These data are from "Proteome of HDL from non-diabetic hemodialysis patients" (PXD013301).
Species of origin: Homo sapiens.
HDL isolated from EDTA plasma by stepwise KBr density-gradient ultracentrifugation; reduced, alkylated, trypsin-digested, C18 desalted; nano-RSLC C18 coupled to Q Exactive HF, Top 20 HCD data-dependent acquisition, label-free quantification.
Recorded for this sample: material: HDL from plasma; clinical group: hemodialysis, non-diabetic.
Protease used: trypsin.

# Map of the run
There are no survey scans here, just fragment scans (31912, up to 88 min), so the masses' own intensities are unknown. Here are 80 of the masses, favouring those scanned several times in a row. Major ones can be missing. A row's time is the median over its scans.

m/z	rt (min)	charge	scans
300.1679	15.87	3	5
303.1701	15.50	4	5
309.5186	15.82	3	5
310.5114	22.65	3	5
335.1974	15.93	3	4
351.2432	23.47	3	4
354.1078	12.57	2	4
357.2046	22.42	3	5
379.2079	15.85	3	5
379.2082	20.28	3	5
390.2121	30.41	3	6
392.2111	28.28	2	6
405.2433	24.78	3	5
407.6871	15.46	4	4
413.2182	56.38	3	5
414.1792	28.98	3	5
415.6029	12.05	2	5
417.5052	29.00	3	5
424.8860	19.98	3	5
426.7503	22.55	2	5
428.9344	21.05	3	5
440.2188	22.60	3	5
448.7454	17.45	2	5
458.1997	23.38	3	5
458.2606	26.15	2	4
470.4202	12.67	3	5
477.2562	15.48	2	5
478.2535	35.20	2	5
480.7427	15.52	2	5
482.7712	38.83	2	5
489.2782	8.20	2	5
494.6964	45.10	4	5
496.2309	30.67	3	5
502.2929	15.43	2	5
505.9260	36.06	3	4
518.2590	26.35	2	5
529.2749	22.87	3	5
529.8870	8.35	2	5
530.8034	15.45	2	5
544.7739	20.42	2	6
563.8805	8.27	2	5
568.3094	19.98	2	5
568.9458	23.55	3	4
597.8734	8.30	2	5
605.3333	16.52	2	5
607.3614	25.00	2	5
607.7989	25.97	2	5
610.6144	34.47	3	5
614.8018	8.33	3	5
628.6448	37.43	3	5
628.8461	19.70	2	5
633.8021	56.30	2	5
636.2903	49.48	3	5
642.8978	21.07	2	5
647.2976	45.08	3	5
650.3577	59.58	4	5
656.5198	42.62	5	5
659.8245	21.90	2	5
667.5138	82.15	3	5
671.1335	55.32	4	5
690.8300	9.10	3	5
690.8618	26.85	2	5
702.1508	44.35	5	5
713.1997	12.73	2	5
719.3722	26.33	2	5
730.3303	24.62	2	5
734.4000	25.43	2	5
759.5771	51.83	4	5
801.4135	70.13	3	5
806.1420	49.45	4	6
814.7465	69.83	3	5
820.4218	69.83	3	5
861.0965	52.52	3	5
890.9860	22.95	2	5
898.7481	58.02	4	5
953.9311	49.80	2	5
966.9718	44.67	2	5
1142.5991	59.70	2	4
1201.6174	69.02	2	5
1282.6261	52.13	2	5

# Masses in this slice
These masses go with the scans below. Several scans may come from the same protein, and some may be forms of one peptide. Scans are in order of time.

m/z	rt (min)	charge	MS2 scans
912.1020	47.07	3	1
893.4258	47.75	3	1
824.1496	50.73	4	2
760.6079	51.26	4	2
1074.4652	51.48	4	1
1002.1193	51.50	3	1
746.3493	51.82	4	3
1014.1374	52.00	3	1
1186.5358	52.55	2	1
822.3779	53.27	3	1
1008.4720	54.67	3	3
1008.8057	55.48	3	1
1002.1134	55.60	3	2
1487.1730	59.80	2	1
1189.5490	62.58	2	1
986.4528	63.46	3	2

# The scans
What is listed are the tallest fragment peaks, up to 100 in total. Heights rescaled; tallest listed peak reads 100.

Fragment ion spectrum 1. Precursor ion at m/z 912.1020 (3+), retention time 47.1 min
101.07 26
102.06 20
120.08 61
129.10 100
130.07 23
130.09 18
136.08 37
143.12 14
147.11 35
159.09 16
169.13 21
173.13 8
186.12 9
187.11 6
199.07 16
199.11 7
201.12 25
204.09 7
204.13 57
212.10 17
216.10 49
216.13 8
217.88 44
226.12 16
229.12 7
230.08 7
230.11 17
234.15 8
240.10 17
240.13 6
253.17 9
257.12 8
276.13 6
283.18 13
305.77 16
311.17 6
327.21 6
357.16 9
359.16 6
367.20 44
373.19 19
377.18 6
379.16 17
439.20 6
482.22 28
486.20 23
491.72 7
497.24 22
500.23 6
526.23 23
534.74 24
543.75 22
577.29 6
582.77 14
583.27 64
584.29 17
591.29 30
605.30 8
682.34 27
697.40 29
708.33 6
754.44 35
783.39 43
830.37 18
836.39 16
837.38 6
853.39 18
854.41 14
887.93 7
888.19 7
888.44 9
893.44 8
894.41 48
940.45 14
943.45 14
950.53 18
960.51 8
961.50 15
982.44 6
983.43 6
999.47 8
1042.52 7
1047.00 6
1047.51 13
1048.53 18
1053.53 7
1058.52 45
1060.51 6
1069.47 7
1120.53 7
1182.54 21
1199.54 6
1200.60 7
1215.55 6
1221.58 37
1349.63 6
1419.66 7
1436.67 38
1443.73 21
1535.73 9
Rank 1: QAKE(cam)PC(cam)VESLVSQYFQTVTDYGK (very low) or (cam)-QAKEPC(cam)VESLVSQYFQTVTDYGK (very low) or QAK(cam)EPC(cam)VESLVSQYFQTVTDYGK (very low)
The fragments leave the site open.
Protein: Apolipoprotein A-II (APOA2, P02652), if the peptide is right
Explained peaks (top candidate):
a_1	101.07
immonium E	102.06
immonium F	120.08
y_1-H2O	129.10
y_1-NH3	130.09
immonium Y	136.08
y_1	147.11
SL-CO internal	173.13
y_2-H2O	186.12
y_2-NH3	187.11
SL internal	201.12
y_2	204.13
QT-H2O internal	212.10
SQ internal	216.10
VE internal	229.12
QT internal	230.11
FQ internal	276.13
b_3-NH3	311.17
PC(cam)V internal	357.16
y_3	367.20
FQT internal	377.18
SQY internal	379.16
QYF internal	439.20
y_4	482.22
PC(cam)VE internal	486.20
b_8-NH3^2	491.72
b_4-NH3	497.24
b_8^2	500.23
SQYF internal	526.23
b_9-H2O^2	534.74
b_9^2	543.75
y_5	583.27
b_10-H2O^2	591.29
y_6	682.34
y_7	783.39
b_7-NH3	853.39
y_8-H2O	893.44
b_8-NH3	982.44
b_8	999.47
y_9	1058.52
b_9-NH3	1069.47
b_10-NH3	1182.54
y_10	1221.58
y_11	1349.63
y_12-NH3	1419.66
y_12	1436.67
y_13	1535.73

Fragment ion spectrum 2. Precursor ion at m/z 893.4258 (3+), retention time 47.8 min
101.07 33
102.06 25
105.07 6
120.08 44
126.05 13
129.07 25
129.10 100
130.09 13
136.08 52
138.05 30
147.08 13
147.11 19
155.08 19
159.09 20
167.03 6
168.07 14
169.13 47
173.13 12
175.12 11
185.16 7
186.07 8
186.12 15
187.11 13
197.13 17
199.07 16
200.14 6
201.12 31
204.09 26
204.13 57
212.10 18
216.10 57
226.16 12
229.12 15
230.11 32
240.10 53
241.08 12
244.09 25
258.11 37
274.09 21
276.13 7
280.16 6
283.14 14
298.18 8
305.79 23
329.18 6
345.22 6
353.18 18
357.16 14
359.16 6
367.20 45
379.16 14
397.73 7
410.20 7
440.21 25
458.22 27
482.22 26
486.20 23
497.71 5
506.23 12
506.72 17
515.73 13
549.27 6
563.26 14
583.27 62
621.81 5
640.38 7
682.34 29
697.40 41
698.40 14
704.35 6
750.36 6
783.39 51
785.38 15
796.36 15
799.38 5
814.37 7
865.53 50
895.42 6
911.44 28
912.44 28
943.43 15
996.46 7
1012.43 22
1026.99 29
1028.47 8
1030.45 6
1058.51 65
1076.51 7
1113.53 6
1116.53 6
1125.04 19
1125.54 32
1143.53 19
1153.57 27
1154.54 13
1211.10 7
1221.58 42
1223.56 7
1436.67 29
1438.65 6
Rank 1: Q(deam)AKEPC(cam)VESLVSQYFQTVTDYGK (fairly high)
Protein: Apolipoprotein A-II (APOA2, P02652)
Explained peaks:
immonium Q	101.07
a_1	102.06
immonium F	120.08
y_1-H2O	129.10
y_1-NH3	130.09
immonium Y	136.08
y_1	147.11
y_2-H2O	186.12
y_2-NH3	187.11
y_2	204.13
b_3	329.18
PC(cam)V internal	357.16
y_3	367.20
SQY internal	379.16
b_4-H2O	440.21
b_4	458.22
y_4	482.22
EPC(cam)V internal	486.20
b_9-H2O^2	506.72
b_9^2	515.73
b_10-H2O^2	563.26
y_5	583.27
b_11^2	621.81
y_6	682.34
y_7	783.39
b_7-H2O	796.36
b_7	814.37
y_8	911.44
y_8+i	912.44
b_8	943.43
b_9-H2O	1012.43
b_9	1030.45
y_9	1058.51
b_10	1143.53
y_10	1221.58
y_12	1436.67

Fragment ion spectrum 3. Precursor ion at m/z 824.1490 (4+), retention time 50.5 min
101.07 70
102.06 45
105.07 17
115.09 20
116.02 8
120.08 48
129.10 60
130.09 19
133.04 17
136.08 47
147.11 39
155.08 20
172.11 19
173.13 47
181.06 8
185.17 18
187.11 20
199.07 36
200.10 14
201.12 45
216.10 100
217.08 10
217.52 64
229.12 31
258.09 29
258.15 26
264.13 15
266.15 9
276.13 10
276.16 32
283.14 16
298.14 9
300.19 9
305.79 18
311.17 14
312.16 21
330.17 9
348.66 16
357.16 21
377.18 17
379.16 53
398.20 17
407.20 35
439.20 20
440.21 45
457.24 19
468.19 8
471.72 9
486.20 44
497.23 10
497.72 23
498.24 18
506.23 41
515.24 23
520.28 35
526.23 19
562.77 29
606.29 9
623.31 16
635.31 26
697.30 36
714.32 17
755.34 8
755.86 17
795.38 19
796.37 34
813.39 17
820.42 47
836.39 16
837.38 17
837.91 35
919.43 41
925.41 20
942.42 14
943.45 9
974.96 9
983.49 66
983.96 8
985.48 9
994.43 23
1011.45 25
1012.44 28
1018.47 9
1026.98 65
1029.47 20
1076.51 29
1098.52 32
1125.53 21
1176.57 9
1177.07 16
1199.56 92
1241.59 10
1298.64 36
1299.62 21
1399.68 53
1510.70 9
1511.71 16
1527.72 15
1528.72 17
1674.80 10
Rank 1: QAKEPC(cam)VESLVSQYFQTVTDYGKDLMEK (high)
Protein: Apolipoprotein A-II (APOA2, P02652)
Explained peaks:
a_1	101.07
immonium E	102.06
immonium F	120.08
y_1-H2O	129.10
y_1-NH3	130.09
immonium C(cam)	133.04
immonium Y	136.08
y_1	147.11
a_2	172.11
SL-CO internal	173.13
VS internal	187.11
ES-H2O internal	199.07
b_2	200.10
SL internal	201.12
SQ internal	216.10
ES internal	217.08
VE internal	229.12
PC(cam) internal	258.09
y_2-H2O	258.15
y_2	276.16
SLV internal	300.19
b_3-NH3	311.17
ESL-H2O internal	312.16
ESL internal	330.17
b_6-H2O^2	348.66
PC(cam)V internal	357.16
FQT internal	377.18
SQY internal	379.16
b_7-H2O^2	398.20
y_3	407.20
b_4-NH3	440.21
b_4	457.24
b_8^2	471.72
EPC(cam)V internal	486.20
b_9-H2O^2	506.23
b_9^2	515.24
y_4	520.28
b_10-H2O^2	562.77
y_5	635.31
b_6-NH3	697.30
b_6	714.32
y_13-NH3^2	755.86
b_7-H2O	795.38
b_7-NH3	796.37
b_7	813.39
y_7	820.42
y_14^2	837.91
y_15^2	919.43
b_8-NH3	925.41
y_16-NH3^2	974.96
y_8	983.49
b_9-H2O	1011.45
b_9-NH3	1012.44
y_17-NH3^2	1018.47
y_17^2	1026.98
b_9	1029.47
y_18^2	1076.51
y_9	1098.52
b_10-NH3	1125.53
y_20^2	1176.57
y_20^2+i	1177.07
y_10	1199.56
y_12	1399.68
y_13-NH3	1510.70
y_13	1527.72
y_13+i	1528.72
y_14	1674.80

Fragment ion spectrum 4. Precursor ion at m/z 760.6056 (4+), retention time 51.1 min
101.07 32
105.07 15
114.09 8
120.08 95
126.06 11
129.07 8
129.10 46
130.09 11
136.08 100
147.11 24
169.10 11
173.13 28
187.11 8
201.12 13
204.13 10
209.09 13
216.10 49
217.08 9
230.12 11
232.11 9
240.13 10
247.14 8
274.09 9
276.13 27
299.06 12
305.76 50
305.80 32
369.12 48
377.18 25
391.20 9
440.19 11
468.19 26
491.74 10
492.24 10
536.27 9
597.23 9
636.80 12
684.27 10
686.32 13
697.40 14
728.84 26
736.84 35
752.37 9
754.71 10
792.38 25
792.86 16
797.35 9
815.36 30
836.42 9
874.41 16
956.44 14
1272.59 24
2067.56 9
Rank 1: EPC(cam)VESLVSQYFQTVTDYGK(cam)DLM(ox)EK (very low) or EPC(cam)VESLVSQYFQTVTD(cam)YGKDLM(ox)EK (very low) or EPC(cam)VESLVSQYFQTVTDYGKD(cam)LM(ox)EK (very low)
The fragments leave the site open.
Protein: Apolipoprotein A-II (APOA2, P02652), if the peptide is right
Explained peaks (top candidate):
immonium Q	101.07
immonium F	120.08
y_1-H2O	129.10
y_1-NH3	130.09
immonium Y	136.08
y_1	147.11
VS-H2O internal	169.10
SL-CO internal	173.13
VS internal	187.11
SL internal	201.12
b_2-H2O	209.09
SQ internal	216.10
ES internal	217.08
QT internal	230.12
FQ internal	276.13
b_3-H2O	369.12
FQT internal	377.18
b_4-H2O	468.19
y_4	536.27
b_5-H2O	597.23
y_10^2	636.80
b_6-H2O	684.27
y_11^2	686.32
y_12^2	736.84
y_13-NH3^2	792.38
b_7-H2O	797.35
b_7	815.36
y_6	836.42
y_14^2	874.41
y_10	1272.59

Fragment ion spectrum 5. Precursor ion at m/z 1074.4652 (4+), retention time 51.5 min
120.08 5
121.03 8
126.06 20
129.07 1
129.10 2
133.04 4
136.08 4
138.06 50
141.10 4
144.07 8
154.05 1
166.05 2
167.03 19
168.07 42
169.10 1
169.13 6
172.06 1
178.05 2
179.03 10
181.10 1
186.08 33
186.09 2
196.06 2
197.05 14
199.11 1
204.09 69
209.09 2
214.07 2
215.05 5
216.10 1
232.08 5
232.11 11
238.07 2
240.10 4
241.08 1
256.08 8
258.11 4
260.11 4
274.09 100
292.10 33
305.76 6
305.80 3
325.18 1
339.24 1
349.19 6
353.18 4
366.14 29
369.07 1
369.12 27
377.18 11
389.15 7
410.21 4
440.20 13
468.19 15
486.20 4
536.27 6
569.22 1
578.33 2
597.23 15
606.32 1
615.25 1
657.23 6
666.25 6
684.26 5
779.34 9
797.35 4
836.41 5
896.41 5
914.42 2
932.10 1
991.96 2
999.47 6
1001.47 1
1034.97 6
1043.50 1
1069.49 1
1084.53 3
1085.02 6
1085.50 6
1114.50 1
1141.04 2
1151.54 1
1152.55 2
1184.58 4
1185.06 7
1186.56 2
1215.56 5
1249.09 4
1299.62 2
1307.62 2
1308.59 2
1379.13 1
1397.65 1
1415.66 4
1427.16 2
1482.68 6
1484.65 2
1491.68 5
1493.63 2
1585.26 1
Rank 1: EPC(cam)VESLVSQYFQTVTDYGKDLM(ox)EK with O-linked sugar of composition HexNAc2Hex2NeuAc2 (+1312.455 Da); the site is not settled (fairly high)
Protein: Apolipoprotein A-II (APOA2, P02652)
Explained peaks:
immonium F	120.08
y_1-H2O	129.10
immonium C(cam)	133.04
immonium Y	136.08
HexNAc fragment	138.06
HexNAc fragment	144.07
HexNAc-2H2O	168.07
HexNAc-H2O	186.08
a_2	199.11
HexNAc	204.09
b_2-H2O	209.09
SQ internal	216.10
C(cam)V-CO internal	232.11
C(cam)V internal	260.11
NeuAc-H2O	274.09
NeuAc	292.10
YGK internal	349.19
HexHexNAc	366.14
b_3-H2O	369.12
FQT internal	377.18
C(cam)VE internal	389.15
y_7-NH3^2	410.21
b_4-H2O	468.19
b_4	486.20
y_4	536.27
b_5-H2O	597.23
b_5	615.25
HexHexNAcNeuAc	657.23
b_6-H2O	684.26
b_7-H2O	797.35
y_7	836.41
b_8-H2O	896.41
b_8	914.42
y_8	999.47
b_9	1001.47
y_17^2	1034.97
y_18^2	1084.53
y_9	1114.50
y_19^2	1141.04
y_20^2	1184.58
y_10	1215.56
y_21^2	1249.09
y_12-H2O	1397.65
y_12	1415.66
y_24^2	1427.16
Y0^2	1491.68

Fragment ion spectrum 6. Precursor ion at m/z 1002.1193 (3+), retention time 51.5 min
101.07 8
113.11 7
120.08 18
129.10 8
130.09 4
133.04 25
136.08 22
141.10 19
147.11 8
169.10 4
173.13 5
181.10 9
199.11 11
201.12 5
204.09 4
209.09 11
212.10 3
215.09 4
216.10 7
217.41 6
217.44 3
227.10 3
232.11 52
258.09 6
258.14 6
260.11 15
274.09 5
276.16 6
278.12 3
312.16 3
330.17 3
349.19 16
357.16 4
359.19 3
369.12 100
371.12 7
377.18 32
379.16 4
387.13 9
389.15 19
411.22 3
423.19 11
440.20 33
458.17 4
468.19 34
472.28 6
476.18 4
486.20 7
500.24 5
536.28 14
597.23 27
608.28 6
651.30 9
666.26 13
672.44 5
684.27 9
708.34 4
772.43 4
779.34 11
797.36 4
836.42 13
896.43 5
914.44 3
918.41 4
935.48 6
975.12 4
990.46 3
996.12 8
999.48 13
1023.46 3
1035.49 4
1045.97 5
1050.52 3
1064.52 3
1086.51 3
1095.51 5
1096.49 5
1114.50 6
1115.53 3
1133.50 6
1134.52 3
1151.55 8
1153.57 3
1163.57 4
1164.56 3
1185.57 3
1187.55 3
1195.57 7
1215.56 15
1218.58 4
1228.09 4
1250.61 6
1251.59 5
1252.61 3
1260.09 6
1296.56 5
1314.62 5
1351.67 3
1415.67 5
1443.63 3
Rank 1: no confident match

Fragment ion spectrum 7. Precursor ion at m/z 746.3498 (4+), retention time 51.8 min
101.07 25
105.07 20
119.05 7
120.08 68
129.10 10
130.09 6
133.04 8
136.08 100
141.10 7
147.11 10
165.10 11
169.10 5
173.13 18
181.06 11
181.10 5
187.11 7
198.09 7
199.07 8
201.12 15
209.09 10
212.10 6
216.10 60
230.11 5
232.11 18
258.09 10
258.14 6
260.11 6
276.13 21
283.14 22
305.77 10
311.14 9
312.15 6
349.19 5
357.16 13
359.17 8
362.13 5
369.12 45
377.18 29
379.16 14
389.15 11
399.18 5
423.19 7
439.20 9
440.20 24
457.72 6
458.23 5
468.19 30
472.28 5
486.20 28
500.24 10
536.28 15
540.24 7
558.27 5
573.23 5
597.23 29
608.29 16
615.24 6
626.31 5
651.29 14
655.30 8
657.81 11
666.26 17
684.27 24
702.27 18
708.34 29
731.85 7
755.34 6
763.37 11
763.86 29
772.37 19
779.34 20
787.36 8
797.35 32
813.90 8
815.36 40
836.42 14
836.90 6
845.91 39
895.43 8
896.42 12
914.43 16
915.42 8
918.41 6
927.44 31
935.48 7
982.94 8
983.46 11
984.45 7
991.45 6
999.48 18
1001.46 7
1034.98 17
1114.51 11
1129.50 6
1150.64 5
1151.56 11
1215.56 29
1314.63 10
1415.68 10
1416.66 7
Rank 1: EPC(cam)VESLVSQYFQTVTDYGKDLM(ox)EK (high)
Protein: Apolipoprotein A-II (APOA2, P02652)
Explained peaks:
immonium Q	101.07
immonium F	120.08
y_1-H2O	129.10
y_1-NH3	130.09
immonium C(cam)	133.04
immonium Y	136.08
y_1	147.11
VS-H2O internal	169.10
SL-CO internal	173.13
VS internal	187.11
SQ-H2O internal	198.09
SL internal	201.12
b_2-H2O	209.09
y_3^2	212.10
SQ internal	216.10
QT internal	230.11
C(cam)V-CO internal	232.11
PC(cam) internal	258.09
y_2-H2O	258.14
C(cam)V internal	260.11
YF-CO internal	283.14
YF internal	311.14
YGK internal	349.19
PC(cam)V internal	357.16
b_3-H2O	369.12
FQT internal	377.18
SQY internal	379.16
C(cam)VE internal	389.15
y_3	423.19
QYF internal	439.20
b_4-H2O	468.19
y_4-CH4SO	472.28
b_4	486.20
y_8^2	500.24
y_4	536.28
YFQT internal	540.24
PC(cam)VES internal	573.23
b_5-H2O	597.23
y_10^2	608.29
b_5	615.24
y_11^2	657.81
b_6-H2O	684.27
b_6	702.27
y_12^2	708.34
y_13-H2O^2	763.37
y_13-NH3^2	763.86
y_13^2	772.37
a_7	787.36
b_7-H2O	797.35
y_14-CH4SO^2	813.90
b_7	815.36
y_7	836.42
y_14-H2O^2	836.90
y_14^2	845.91
y_15-CH4SO^2	895.43
b_8-H2O	896.42
b_8	914.43
y_15^2	927.44
y_16-NH3^2	982.94
b_9-H2O	983.46
y_8	999.48
b_9	1001.46
y_17^2	1034.98
y_9	1114.51
y_10-CH4SO	1151.56
y_10	1215.56
y_11	1314.63
y_12	1415.68

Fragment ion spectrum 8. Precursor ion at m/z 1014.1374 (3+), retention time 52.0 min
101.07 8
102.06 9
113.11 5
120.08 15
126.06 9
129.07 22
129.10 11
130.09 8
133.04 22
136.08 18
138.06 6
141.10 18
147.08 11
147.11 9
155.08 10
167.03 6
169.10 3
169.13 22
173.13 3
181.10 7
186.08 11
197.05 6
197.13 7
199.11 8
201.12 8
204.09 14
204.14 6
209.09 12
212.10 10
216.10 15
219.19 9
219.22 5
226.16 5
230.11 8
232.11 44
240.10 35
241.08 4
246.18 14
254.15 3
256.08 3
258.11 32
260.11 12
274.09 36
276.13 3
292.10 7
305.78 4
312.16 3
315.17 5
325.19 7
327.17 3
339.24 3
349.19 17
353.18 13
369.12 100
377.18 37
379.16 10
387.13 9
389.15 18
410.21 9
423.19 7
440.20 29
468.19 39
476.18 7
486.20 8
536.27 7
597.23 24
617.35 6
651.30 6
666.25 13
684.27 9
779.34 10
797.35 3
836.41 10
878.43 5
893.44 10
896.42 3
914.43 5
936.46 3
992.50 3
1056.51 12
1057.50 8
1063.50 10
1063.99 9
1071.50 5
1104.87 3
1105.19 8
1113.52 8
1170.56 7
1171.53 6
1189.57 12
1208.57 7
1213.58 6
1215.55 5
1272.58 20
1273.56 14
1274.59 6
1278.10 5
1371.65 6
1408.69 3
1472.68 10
Rank 1: EPC(cam)VESLVSQYFQTVTDYGK(cm)DLM(ox)EK (very low)
Protein: Apolipoprotein A-II (APOA2, P02652), if the peptide is right
Explained peaks:
immonium Q	101.07
a_1	102.06
immonium F	120.08
y_1-H2O	129.10
y_1-NH3	130.09
immonium C(cam)	133.04
immonium Y	136.08
y_1	147.11
a_2	199.11
b_2-H2O	209.09
VSQ internal	315.17
b_3-H2O	369.12
FQT internal	377.18
SQY internal	379.16
b_3	387.13
C(cam)VE internal	389.15
y_6-H2O^2	410.21
y_3	423.19
b_4-H2O	468.19
C(cam)VES internal	476.18
b_4	486.20
y_4	536.27
b_5-H2O	597.23
y_5	651.30
b_6-H2O	684.27
b_7-H2O	797.35
b_8-H2O	896.42
b_8	914.43
y_8	1057.50
y_17^2	1063.99
y_18^2	1113.52
y_20^2	1213.58
y_10	1273.56
b_11-H2O	1274.59
y_21^2	1278.10

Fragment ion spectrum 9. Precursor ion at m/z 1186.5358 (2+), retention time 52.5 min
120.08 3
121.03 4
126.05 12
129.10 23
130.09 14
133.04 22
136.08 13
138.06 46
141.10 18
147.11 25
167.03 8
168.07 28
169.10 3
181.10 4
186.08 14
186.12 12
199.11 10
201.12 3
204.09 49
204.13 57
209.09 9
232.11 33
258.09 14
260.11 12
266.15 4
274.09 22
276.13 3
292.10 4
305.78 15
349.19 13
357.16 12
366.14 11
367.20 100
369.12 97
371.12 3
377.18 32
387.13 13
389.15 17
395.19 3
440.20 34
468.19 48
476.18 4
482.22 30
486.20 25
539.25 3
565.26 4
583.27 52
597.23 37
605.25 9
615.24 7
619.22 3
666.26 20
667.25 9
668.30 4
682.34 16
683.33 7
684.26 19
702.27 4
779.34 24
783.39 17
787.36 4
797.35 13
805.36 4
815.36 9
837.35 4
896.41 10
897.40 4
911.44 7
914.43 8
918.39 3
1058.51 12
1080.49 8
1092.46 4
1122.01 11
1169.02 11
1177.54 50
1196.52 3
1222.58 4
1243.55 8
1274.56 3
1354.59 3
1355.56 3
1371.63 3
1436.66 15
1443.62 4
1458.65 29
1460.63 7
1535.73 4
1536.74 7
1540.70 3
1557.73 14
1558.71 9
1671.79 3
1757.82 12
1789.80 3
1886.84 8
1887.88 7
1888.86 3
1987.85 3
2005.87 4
Rank 1: unknown

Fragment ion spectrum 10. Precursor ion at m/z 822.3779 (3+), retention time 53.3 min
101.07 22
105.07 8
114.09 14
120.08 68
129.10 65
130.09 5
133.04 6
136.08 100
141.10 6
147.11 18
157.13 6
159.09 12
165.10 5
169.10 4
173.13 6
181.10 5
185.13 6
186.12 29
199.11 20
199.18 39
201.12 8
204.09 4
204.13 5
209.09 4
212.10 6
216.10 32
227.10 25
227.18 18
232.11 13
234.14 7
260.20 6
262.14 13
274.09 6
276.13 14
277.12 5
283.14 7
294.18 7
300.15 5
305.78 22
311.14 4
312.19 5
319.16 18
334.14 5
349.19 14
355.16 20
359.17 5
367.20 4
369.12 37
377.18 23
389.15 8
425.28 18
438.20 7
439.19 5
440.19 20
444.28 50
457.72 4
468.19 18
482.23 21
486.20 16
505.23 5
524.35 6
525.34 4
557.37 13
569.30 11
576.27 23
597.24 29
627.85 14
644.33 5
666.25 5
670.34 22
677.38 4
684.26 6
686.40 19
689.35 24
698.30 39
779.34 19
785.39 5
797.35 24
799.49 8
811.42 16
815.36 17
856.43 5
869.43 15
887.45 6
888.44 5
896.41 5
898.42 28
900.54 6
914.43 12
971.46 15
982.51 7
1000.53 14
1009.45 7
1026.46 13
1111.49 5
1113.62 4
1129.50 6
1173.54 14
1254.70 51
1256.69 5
Against scan 7, the neutral mass is about 517.26 Da lighter. Shared peaks include that scan's b_4, b_7 and b_8. Shifted by that mass: scan 7's y_7 to 319.16 (y_3 here), y_8 to 482.23 (y_4 here), y_10 to 698.30 (y_6 here), y_11 to 797.35 (y_7 here), y_12 to 898.42 (y_8 here).
Rank 1: EPC(cam)VESLVSQYFQTVTDYGKD (high)
Protein: Apolipoprotein A-II (APOA2, P02652)
Explained peaks:
immonium Q	101.07
immonium F	120.08
immonium C(cam)	133.04
immonium Y	136.08
a_2	199.11
b_2-H2O	209.09
b_2	227.10
y_2	262.14
y_3	319.16
YGK internal	349.19
FQT-H2O internal	359.17
b_3-H2O	369.12
FQT internal	377.18
C(cam)VE internal	389.15
QYF internal	439.19
b_4-H2O	468.19
y_4	482.23
b_4	486.20
y_9-NH3^2	505.23
b_5-H2O	597.24
b_6-H2O	684.26
y_6	698.30
y_7	797.35
b_7	815.36
b_8-H2O	896.41
y_8	898.42
b_8	914.43
y_9-NH3	1009.45
y_9	1026.46
b_10-H2O	1111.49
b_10	1129.50
y_10	1173.54

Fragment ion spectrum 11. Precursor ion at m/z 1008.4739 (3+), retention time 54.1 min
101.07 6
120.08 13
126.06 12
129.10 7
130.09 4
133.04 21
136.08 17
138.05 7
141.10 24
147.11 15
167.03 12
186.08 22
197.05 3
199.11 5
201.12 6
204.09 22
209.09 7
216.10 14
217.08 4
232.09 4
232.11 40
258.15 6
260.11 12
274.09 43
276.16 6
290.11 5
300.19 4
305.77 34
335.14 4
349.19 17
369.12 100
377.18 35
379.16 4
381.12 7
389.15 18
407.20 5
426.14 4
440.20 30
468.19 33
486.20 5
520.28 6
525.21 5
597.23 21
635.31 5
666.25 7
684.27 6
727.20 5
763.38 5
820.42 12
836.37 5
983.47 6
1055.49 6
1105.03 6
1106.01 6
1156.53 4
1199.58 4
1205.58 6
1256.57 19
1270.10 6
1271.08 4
Rank 1: EPC(cam)VESLVSQYFQTVTD(cam)YGKDLMEK (very low)
Protein: Apolipoprotein A-II (APOA2, P02652), if the peptide is right
Explained peaks:
immonium Q	101.07
immonium F	120.08
y_1-H2O	129.10
y_1-NH3	130.09
immonium C(cam)	133.04
immonium Y	136.08
y_1	147.11
a_2	199.11
b_2-H2O	209.09
y_2-H2O	258.15
y_2	276.16
SLV internal	300.19
YGK internal	349.19
b_3-H2O	369.12
FQT internal	377.18
SQY internal	379.16
C(cam)VE internal	389.15
y_3	407.20
b_4-H2O	468.19
b_4	486.20
y_4	520.28
b_5-H2O	597.23
y_5	635.31
b_6-H2O	684.27
y_7	820.42
y_8	983.47
y_17^2	1055.49
y_18^2	1105.03
y_10	1256.57

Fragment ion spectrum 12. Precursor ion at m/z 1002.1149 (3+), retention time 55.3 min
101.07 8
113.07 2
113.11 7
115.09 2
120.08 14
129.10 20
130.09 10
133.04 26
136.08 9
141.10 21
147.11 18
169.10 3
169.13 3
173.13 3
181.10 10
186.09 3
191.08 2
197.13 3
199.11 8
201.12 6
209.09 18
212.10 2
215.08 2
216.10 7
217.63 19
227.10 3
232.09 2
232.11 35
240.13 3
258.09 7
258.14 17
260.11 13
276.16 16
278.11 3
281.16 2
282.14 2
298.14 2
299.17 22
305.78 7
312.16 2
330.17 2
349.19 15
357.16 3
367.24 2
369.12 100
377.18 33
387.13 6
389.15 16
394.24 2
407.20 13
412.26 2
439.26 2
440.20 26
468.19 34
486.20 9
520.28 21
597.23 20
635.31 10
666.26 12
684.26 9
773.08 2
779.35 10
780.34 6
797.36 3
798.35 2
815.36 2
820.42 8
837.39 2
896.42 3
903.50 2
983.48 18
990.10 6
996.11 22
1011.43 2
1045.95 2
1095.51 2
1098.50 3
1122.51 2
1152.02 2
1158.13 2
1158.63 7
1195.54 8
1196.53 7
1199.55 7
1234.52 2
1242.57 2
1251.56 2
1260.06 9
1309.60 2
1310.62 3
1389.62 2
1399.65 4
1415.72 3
Rank 1: no reliable match

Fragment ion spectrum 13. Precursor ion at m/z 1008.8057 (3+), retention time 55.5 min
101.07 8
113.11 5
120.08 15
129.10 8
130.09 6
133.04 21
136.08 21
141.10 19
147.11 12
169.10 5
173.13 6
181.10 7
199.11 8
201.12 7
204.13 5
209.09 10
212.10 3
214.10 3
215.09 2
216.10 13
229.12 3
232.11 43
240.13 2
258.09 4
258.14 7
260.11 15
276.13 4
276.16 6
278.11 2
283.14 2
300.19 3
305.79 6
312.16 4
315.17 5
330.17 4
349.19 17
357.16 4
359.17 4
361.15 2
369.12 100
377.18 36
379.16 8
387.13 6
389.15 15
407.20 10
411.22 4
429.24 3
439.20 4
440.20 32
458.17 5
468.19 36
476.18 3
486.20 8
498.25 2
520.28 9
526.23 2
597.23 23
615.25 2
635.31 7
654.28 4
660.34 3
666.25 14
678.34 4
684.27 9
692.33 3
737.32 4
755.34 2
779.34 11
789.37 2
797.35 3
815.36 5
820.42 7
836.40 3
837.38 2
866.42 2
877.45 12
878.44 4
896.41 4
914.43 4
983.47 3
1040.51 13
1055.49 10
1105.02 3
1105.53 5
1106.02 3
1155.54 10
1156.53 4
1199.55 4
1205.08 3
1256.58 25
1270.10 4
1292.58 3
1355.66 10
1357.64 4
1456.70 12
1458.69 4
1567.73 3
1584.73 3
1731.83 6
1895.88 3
Rank 1: EPC(cam)VESLVSQYFQTVTDYGK(cm)DLMEK (very low)
Protein: Apolipoprotein A-II (APOA2, P02652), if the peptide is right
Explained peaks:
immonium Q	101.07
immonium F	120.08
y_1-H2O	129.10
y_1-NH3	130.09
immonium C(cam)	133.04
immonium Y	136.08
y_1	147.11
a_2	199.11
b_2-H2O	209.09
y_2-H2O	258.14
SLV internal	300.19
ESL-H2O internal	312.16
VSQ internal	315.17
ESL internal	330.17
PC(cam)V internal	357.16
FQT-H2O internal	359.17
SQY-H2O internal	361.15
b_3-H2O	369.12
FQT internal	377.18
SQY internal	379.16
b_3	387.13
C(cam)VE internal	389.15
y_3	407.20
VESL internal	429.24
QYF internal	439.20
b_4-H2O	468.19
C(cam)VES internal	476.18
b_4	486.20
y_4	520.28
SQYF internal	526.23
b_5-H2O	597.23
b_5	615.25
y_5	635.31
b_6-H2O	684.27
b_7-H2O	797.35
b_7	815.36
y_7	878.44
b_8-H2O	896.41
b_8	914.43
b_9-H2O	983.47
y_18^2	1105.53
y_9	1156.53
y_21^2	1270.10
b_11	1292.58
b_13	1567.73
y_15	1895.88

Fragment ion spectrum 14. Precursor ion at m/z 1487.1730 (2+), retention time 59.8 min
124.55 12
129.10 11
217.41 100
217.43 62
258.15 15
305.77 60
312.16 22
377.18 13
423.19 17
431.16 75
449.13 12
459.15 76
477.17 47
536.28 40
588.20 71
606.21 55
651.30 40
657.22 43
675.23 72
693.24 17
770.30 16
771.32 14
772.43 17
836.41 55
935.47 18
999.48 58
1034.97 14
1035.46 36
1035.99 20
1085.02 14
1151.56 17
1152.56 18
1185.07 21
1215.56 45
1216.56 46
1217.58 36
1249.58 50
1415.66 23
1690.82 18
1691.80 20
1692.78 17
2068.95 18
Against scan 7, this peptide measures about 9.04 Da lighter. The peaks in common include that scan's y_3, y_4, y_7, y_8, y_10, y_12 and y_17^2. Shifted by that mass: scan 7's b_4 to 477.17, b_5 to 606.21, b_6 to 693.24.
Rank 1: EPC(triox)VESLVSQYFQTVTDYGKDLM(ox)EK (fairly high)
Protein: Apolipoprotein A-II (APOA2, P02652)
Explained peaks:
y_1-H2O	129.10
y_2-H2O	258.15
FQT internal	377.18
y_3	423.19
b_4-H2O	459.15
b_4	477.17
y_4	536.28
b_5-H2O	588.20
b_5	606.21
y_5	651.30
b_6-H2O	675.23
b_6	693.24
y_7	836.41
y_8	999.48
y_17^2	1034.97
y_10-CH4SO	1151.56
y_10-CH4SO+i	1152.56
y_10	1215.56
y_10+i	1216.56
y_12	1415.66
y_14	1690.82
y_17	2068.95

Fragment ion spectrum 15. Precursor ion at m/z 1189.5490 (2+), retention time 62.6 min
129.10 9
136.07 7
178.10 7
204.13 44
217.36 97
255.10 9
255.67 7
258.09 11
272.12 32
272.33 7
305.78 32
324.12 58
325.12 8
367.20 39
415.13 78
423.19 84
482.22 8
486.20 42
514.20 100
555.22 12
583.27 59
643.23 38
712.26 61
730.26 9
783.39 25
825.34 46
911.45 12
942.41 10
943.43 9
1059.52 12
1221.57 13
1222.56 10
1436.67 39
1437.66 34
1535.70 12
Relative to scan 2, this peptide measures about 300.17 Da lighter. Recurring here: scan 2's y_2, y_3, y_4, y_5, y_7, y_8, y_10 and y_12. Moved by the same mass: that scan's b_7 to 514.20 (b_4 here), b_9 to 730.26 (b_6 here).
Rank 1: (fo)-EPC(cam)VESLVSQYFQTVTDYGK (fairly high)
Protein: Apolipoprotein A-II (APOA2, P02652)
Explained peaks:
y_1-H2O	129.10
immonium Y	136.07
y_2	204.13
b_2	255.10
PC(cam) internal	258.09
y_3	367.20
b_3	415.13
y_4	482.22
a_4	486.20
b_4	514.20
y_5	583.27
b_5	643.23
b_6-H2O	712.26
b_6	730.26
y_7	783.39
b_7-H2O	825.34
y_8	911.45
b_8	942.41
y_10	1221.57
y_12	1436.67

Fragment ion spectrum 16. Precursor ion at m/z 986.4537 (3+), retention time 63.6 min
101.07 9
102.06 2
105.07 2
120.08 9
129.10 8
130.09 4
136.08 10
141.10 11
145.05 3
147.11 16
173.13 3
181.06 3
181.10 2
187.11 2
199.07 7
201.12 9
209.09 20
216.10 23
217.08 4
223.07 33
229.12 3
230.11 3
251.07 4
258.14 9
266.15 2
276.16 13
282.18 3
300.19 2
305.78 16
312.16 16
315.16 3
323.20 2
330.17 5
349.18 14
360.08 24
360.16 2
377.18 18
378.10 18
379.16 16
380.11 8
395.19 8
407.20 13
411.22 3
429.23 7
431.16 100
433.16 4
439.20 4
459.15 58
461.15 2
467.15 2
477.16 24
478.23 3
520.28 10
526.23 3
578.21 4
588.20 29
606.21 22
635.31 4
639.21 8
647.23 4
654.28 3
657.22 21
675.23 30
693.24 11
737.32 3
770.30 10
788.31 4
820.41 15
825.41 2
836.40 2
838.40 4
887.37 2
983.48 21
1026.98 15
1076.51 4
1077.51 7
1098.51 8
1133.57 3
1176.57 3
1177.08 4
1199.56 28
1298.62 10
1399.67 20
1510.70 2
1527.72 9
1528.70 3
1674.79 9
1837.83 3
Compared with scan 14, this peptide measures about 15.99 Da lighter. Recurring here: scan 14's b_4, b_5 and b_6. Shifted by that mass: scan 14's y_3 to 407.20, y_4 to 520.28, y_5 to 635.31, y_7 to 820.41, y_8 to 983.48.
Rank 1: EPC(triox)VESLVSQYFQTVTDYGKDLMEK (fairly high)
Protein: Apolipoprotein A-II (APOA2, P02652)
Explained peaks:
immonium Q	101.07
a_1	102.06
immonium F	120.08
y_1-H2O	129.10
y_1-NH3	130.09
immonium Y	136.08
y_1	147.11
SL-CO internal	173.13
VS internal	187.11
ES-H2O internal	199.07
SL internal	201.12
b_2-H2O	209.09
SQ internal	216.10
ES internal	217.08
C(triox)V-CO internal	223.07
VE internal	229.12
QT internal	230.11
C(triox)V internal	251.07
y_2-H2O	258.14
y_2	276.16
SLV-H2O internal	282.18
SLV internal	300.19
VSQ internal	315.16
YGK internal	349.18
b_3-H2O	360.08
DLM internal	360.16
FQT internal	377.18
b_3	378.10
SQY internal	379.16
C(triox)VE internal	380.11
y_3	407.20
VESL internal	429.23
QYF internal	439.20
b_4-H2O	459.15
b_4	477.16
y_4	520.28
SQYF internal	526.23
a_5	578.21
b_5-H2O	588.20
b_5	606.21
y_5	635.31
b_6-H2O	675.23
b_6	693.24
b_7-H2O	788.31
y_7	820.41
b_8-H2O	887.37
y_8	983.48
y_17^2	1026.98
y_18^2	1076.51
y_9	1098.51
y_20^2	1176.57
y_20^2+i	1177.08
y_10	1199.56
y_11	1298.62
y_12	1399.67
y_13-NH3	1510.70
y_13	1527.72
y_14	1674.79
y_15	1837.83

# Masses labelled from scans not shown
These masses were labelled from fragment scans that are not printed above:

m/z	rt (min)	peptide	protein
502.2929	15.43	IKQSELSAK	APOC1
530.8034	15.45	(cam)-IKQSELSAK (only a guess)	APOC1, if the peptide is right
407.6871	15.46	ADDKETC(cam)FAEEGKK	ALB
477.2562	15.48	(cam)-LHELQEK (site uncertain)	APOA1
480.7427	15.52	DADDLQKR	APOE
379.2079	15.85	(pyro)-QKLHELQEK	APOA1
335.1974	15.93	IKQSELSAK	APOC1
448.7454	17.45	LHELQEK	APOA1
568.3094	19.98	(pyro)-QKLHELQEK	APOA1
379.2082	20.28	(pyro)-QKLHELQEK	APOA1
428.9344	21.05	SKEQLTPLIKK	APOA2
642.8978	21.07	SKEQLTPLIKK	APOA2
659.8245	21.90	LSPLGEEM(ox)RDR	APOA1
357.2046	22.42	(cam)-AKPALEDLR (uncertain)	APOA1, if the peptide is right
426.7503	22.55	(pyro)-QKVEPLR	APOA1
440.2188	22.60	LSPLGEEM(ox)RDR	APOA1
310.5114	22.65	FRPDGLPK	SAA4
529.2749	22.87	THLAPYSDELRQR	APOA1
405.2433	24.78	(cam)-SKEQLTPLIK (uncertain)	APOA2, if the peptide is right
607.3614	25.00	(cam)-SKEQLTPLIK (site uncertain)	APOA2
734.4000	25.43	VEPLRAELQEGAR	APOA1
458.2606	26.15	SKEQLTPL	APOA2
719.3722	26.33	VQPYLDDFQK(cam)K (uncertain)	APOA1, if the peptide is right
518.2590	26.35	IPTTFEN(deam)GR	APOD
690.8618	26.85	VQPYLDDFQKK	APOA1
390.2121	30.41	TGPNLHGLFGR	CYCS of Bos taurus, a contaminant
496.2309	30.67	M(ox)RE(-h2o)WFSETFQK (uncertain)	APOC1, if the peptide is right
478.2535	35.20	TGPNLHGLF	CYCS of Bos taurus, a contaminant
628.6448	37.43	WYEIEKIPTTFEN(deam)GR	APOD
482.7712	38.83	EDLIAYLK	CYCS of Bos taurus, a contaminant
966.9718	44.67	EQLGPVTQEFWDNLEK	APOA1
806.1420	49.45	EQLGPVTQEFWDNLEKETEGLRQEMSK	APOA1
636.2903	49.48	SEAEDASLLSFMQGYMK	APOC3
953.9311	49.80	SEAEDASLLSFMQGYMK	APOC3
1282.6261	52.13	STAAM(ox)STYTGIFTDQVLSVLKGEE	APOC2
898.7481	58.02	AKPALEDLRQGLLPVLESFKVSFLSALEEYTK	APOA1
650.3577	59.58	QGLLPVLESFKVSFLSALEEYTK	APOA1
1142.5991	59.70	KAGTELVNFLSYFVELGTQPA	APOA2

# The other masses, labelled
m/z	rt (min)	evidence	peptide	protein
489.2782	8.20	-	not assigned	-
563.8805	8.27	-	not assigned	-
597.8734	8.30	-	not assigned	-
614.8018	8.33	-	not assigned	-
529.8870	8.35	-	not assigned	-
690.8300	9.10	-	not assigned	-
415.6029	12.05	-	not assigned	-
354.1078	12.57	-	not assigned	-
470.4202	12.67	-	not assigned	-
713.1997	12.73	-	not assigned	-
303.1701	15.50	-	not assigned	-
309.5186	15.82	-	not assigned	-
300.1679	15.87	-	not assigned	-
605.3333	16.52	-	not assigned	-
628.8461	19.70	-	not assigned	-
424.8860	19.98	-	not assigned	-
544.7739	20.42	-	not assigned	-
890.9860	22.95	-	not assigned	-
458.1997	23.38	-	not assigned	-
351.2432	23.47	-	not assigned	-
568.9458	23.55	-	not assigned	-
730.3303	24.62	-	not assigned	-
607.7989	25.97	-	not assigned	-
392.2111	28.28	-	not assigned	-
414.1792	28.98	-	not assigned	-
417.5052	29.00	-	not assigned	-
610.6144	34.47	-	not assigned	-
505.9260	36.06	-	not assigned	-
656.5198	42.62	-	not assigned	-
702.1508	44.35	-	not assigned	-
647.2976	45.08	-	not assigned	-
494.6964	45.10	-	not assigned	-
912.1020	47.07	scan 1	QAKE(cam)PC(cam)VESLVSQYFQTVTDYGK (only a guess)	APOA2, if the peptide is right
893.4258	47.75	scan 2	Q(deam)AKEPC(cam)VESLVSQYFQTVTDYGK	APOA2
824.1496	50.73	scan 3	QAKEPC(cam)VESLVSQYFQTVTDYGKDLMEK	APOA2
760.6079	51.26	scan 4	EPC(cam)VESLVSQYFQTVTDYGK(cam)DLM(ox)EK (only a guess)	APOA2, if the peptide is right
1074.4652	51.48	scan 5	EPC(cam)VESLVSQYFQTVTDYGKDLM(ox)EK and O-linked sugar of composition HexNAc2Hex2NeuAc2 (+1312.455 Da), position not fixed by the fragments	APOA2
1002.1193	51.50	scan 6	not assigned	-
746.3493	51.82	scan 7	EPC(cam)VESLVSQYFQTVTDYGKDLM(ox)EK	APOA2
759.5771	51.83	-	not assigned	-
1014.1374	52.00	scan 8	EPC(cam)VESLVSQYFQTVTDYGK(cm)DLM(ox)EK (only a guess)	APOA2, if the peptide is right
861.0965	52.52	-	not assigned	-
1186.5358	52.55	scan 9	not assigned	-
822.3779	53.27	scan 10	EPC(cam)VESLVSQYFQTVTDYGKD	APOA2
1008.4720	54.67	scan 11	EPC(cam)VESLVSQYFQTVTD(cam)YGKDLMEK (only a guess)	APOA2, if the peptide is right
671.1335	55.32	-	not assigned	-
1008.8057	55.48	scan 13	EPC(cam)VESLVSQYFQTVTDYGK(cm)DLMEK (only a guess)	APOA2, if the peptide is right
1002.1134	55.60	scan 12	not assigned	-
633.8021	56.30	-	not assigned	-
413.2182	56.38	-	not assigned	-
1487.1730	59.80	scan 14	EPC(triox)VESLVSQYFQTVTDYGKDLM(ox)EK	APOA2
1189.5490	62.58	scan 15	(fo)-EPC(cam)VESLVSQYFQTVTDYGK	APOA2
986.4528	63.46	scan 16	EPC(triox)VESLVSQYFQTVTDYGKDLMEK	APOA2
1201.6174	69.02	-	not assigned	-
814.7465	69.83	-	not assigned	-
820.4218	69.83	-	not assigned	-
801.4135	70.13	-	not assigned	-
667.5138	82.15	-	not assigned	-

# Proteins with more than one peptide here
- Scans 2, 3, 5, 7, 10, 14, 15 and 16: 5 peptides of Apolipoprotein A-II (APOA2, P02652). These scans cover residues 24-51 of its 100 residues. Scans 1, 4, 8, 11 and 13 may belong here too.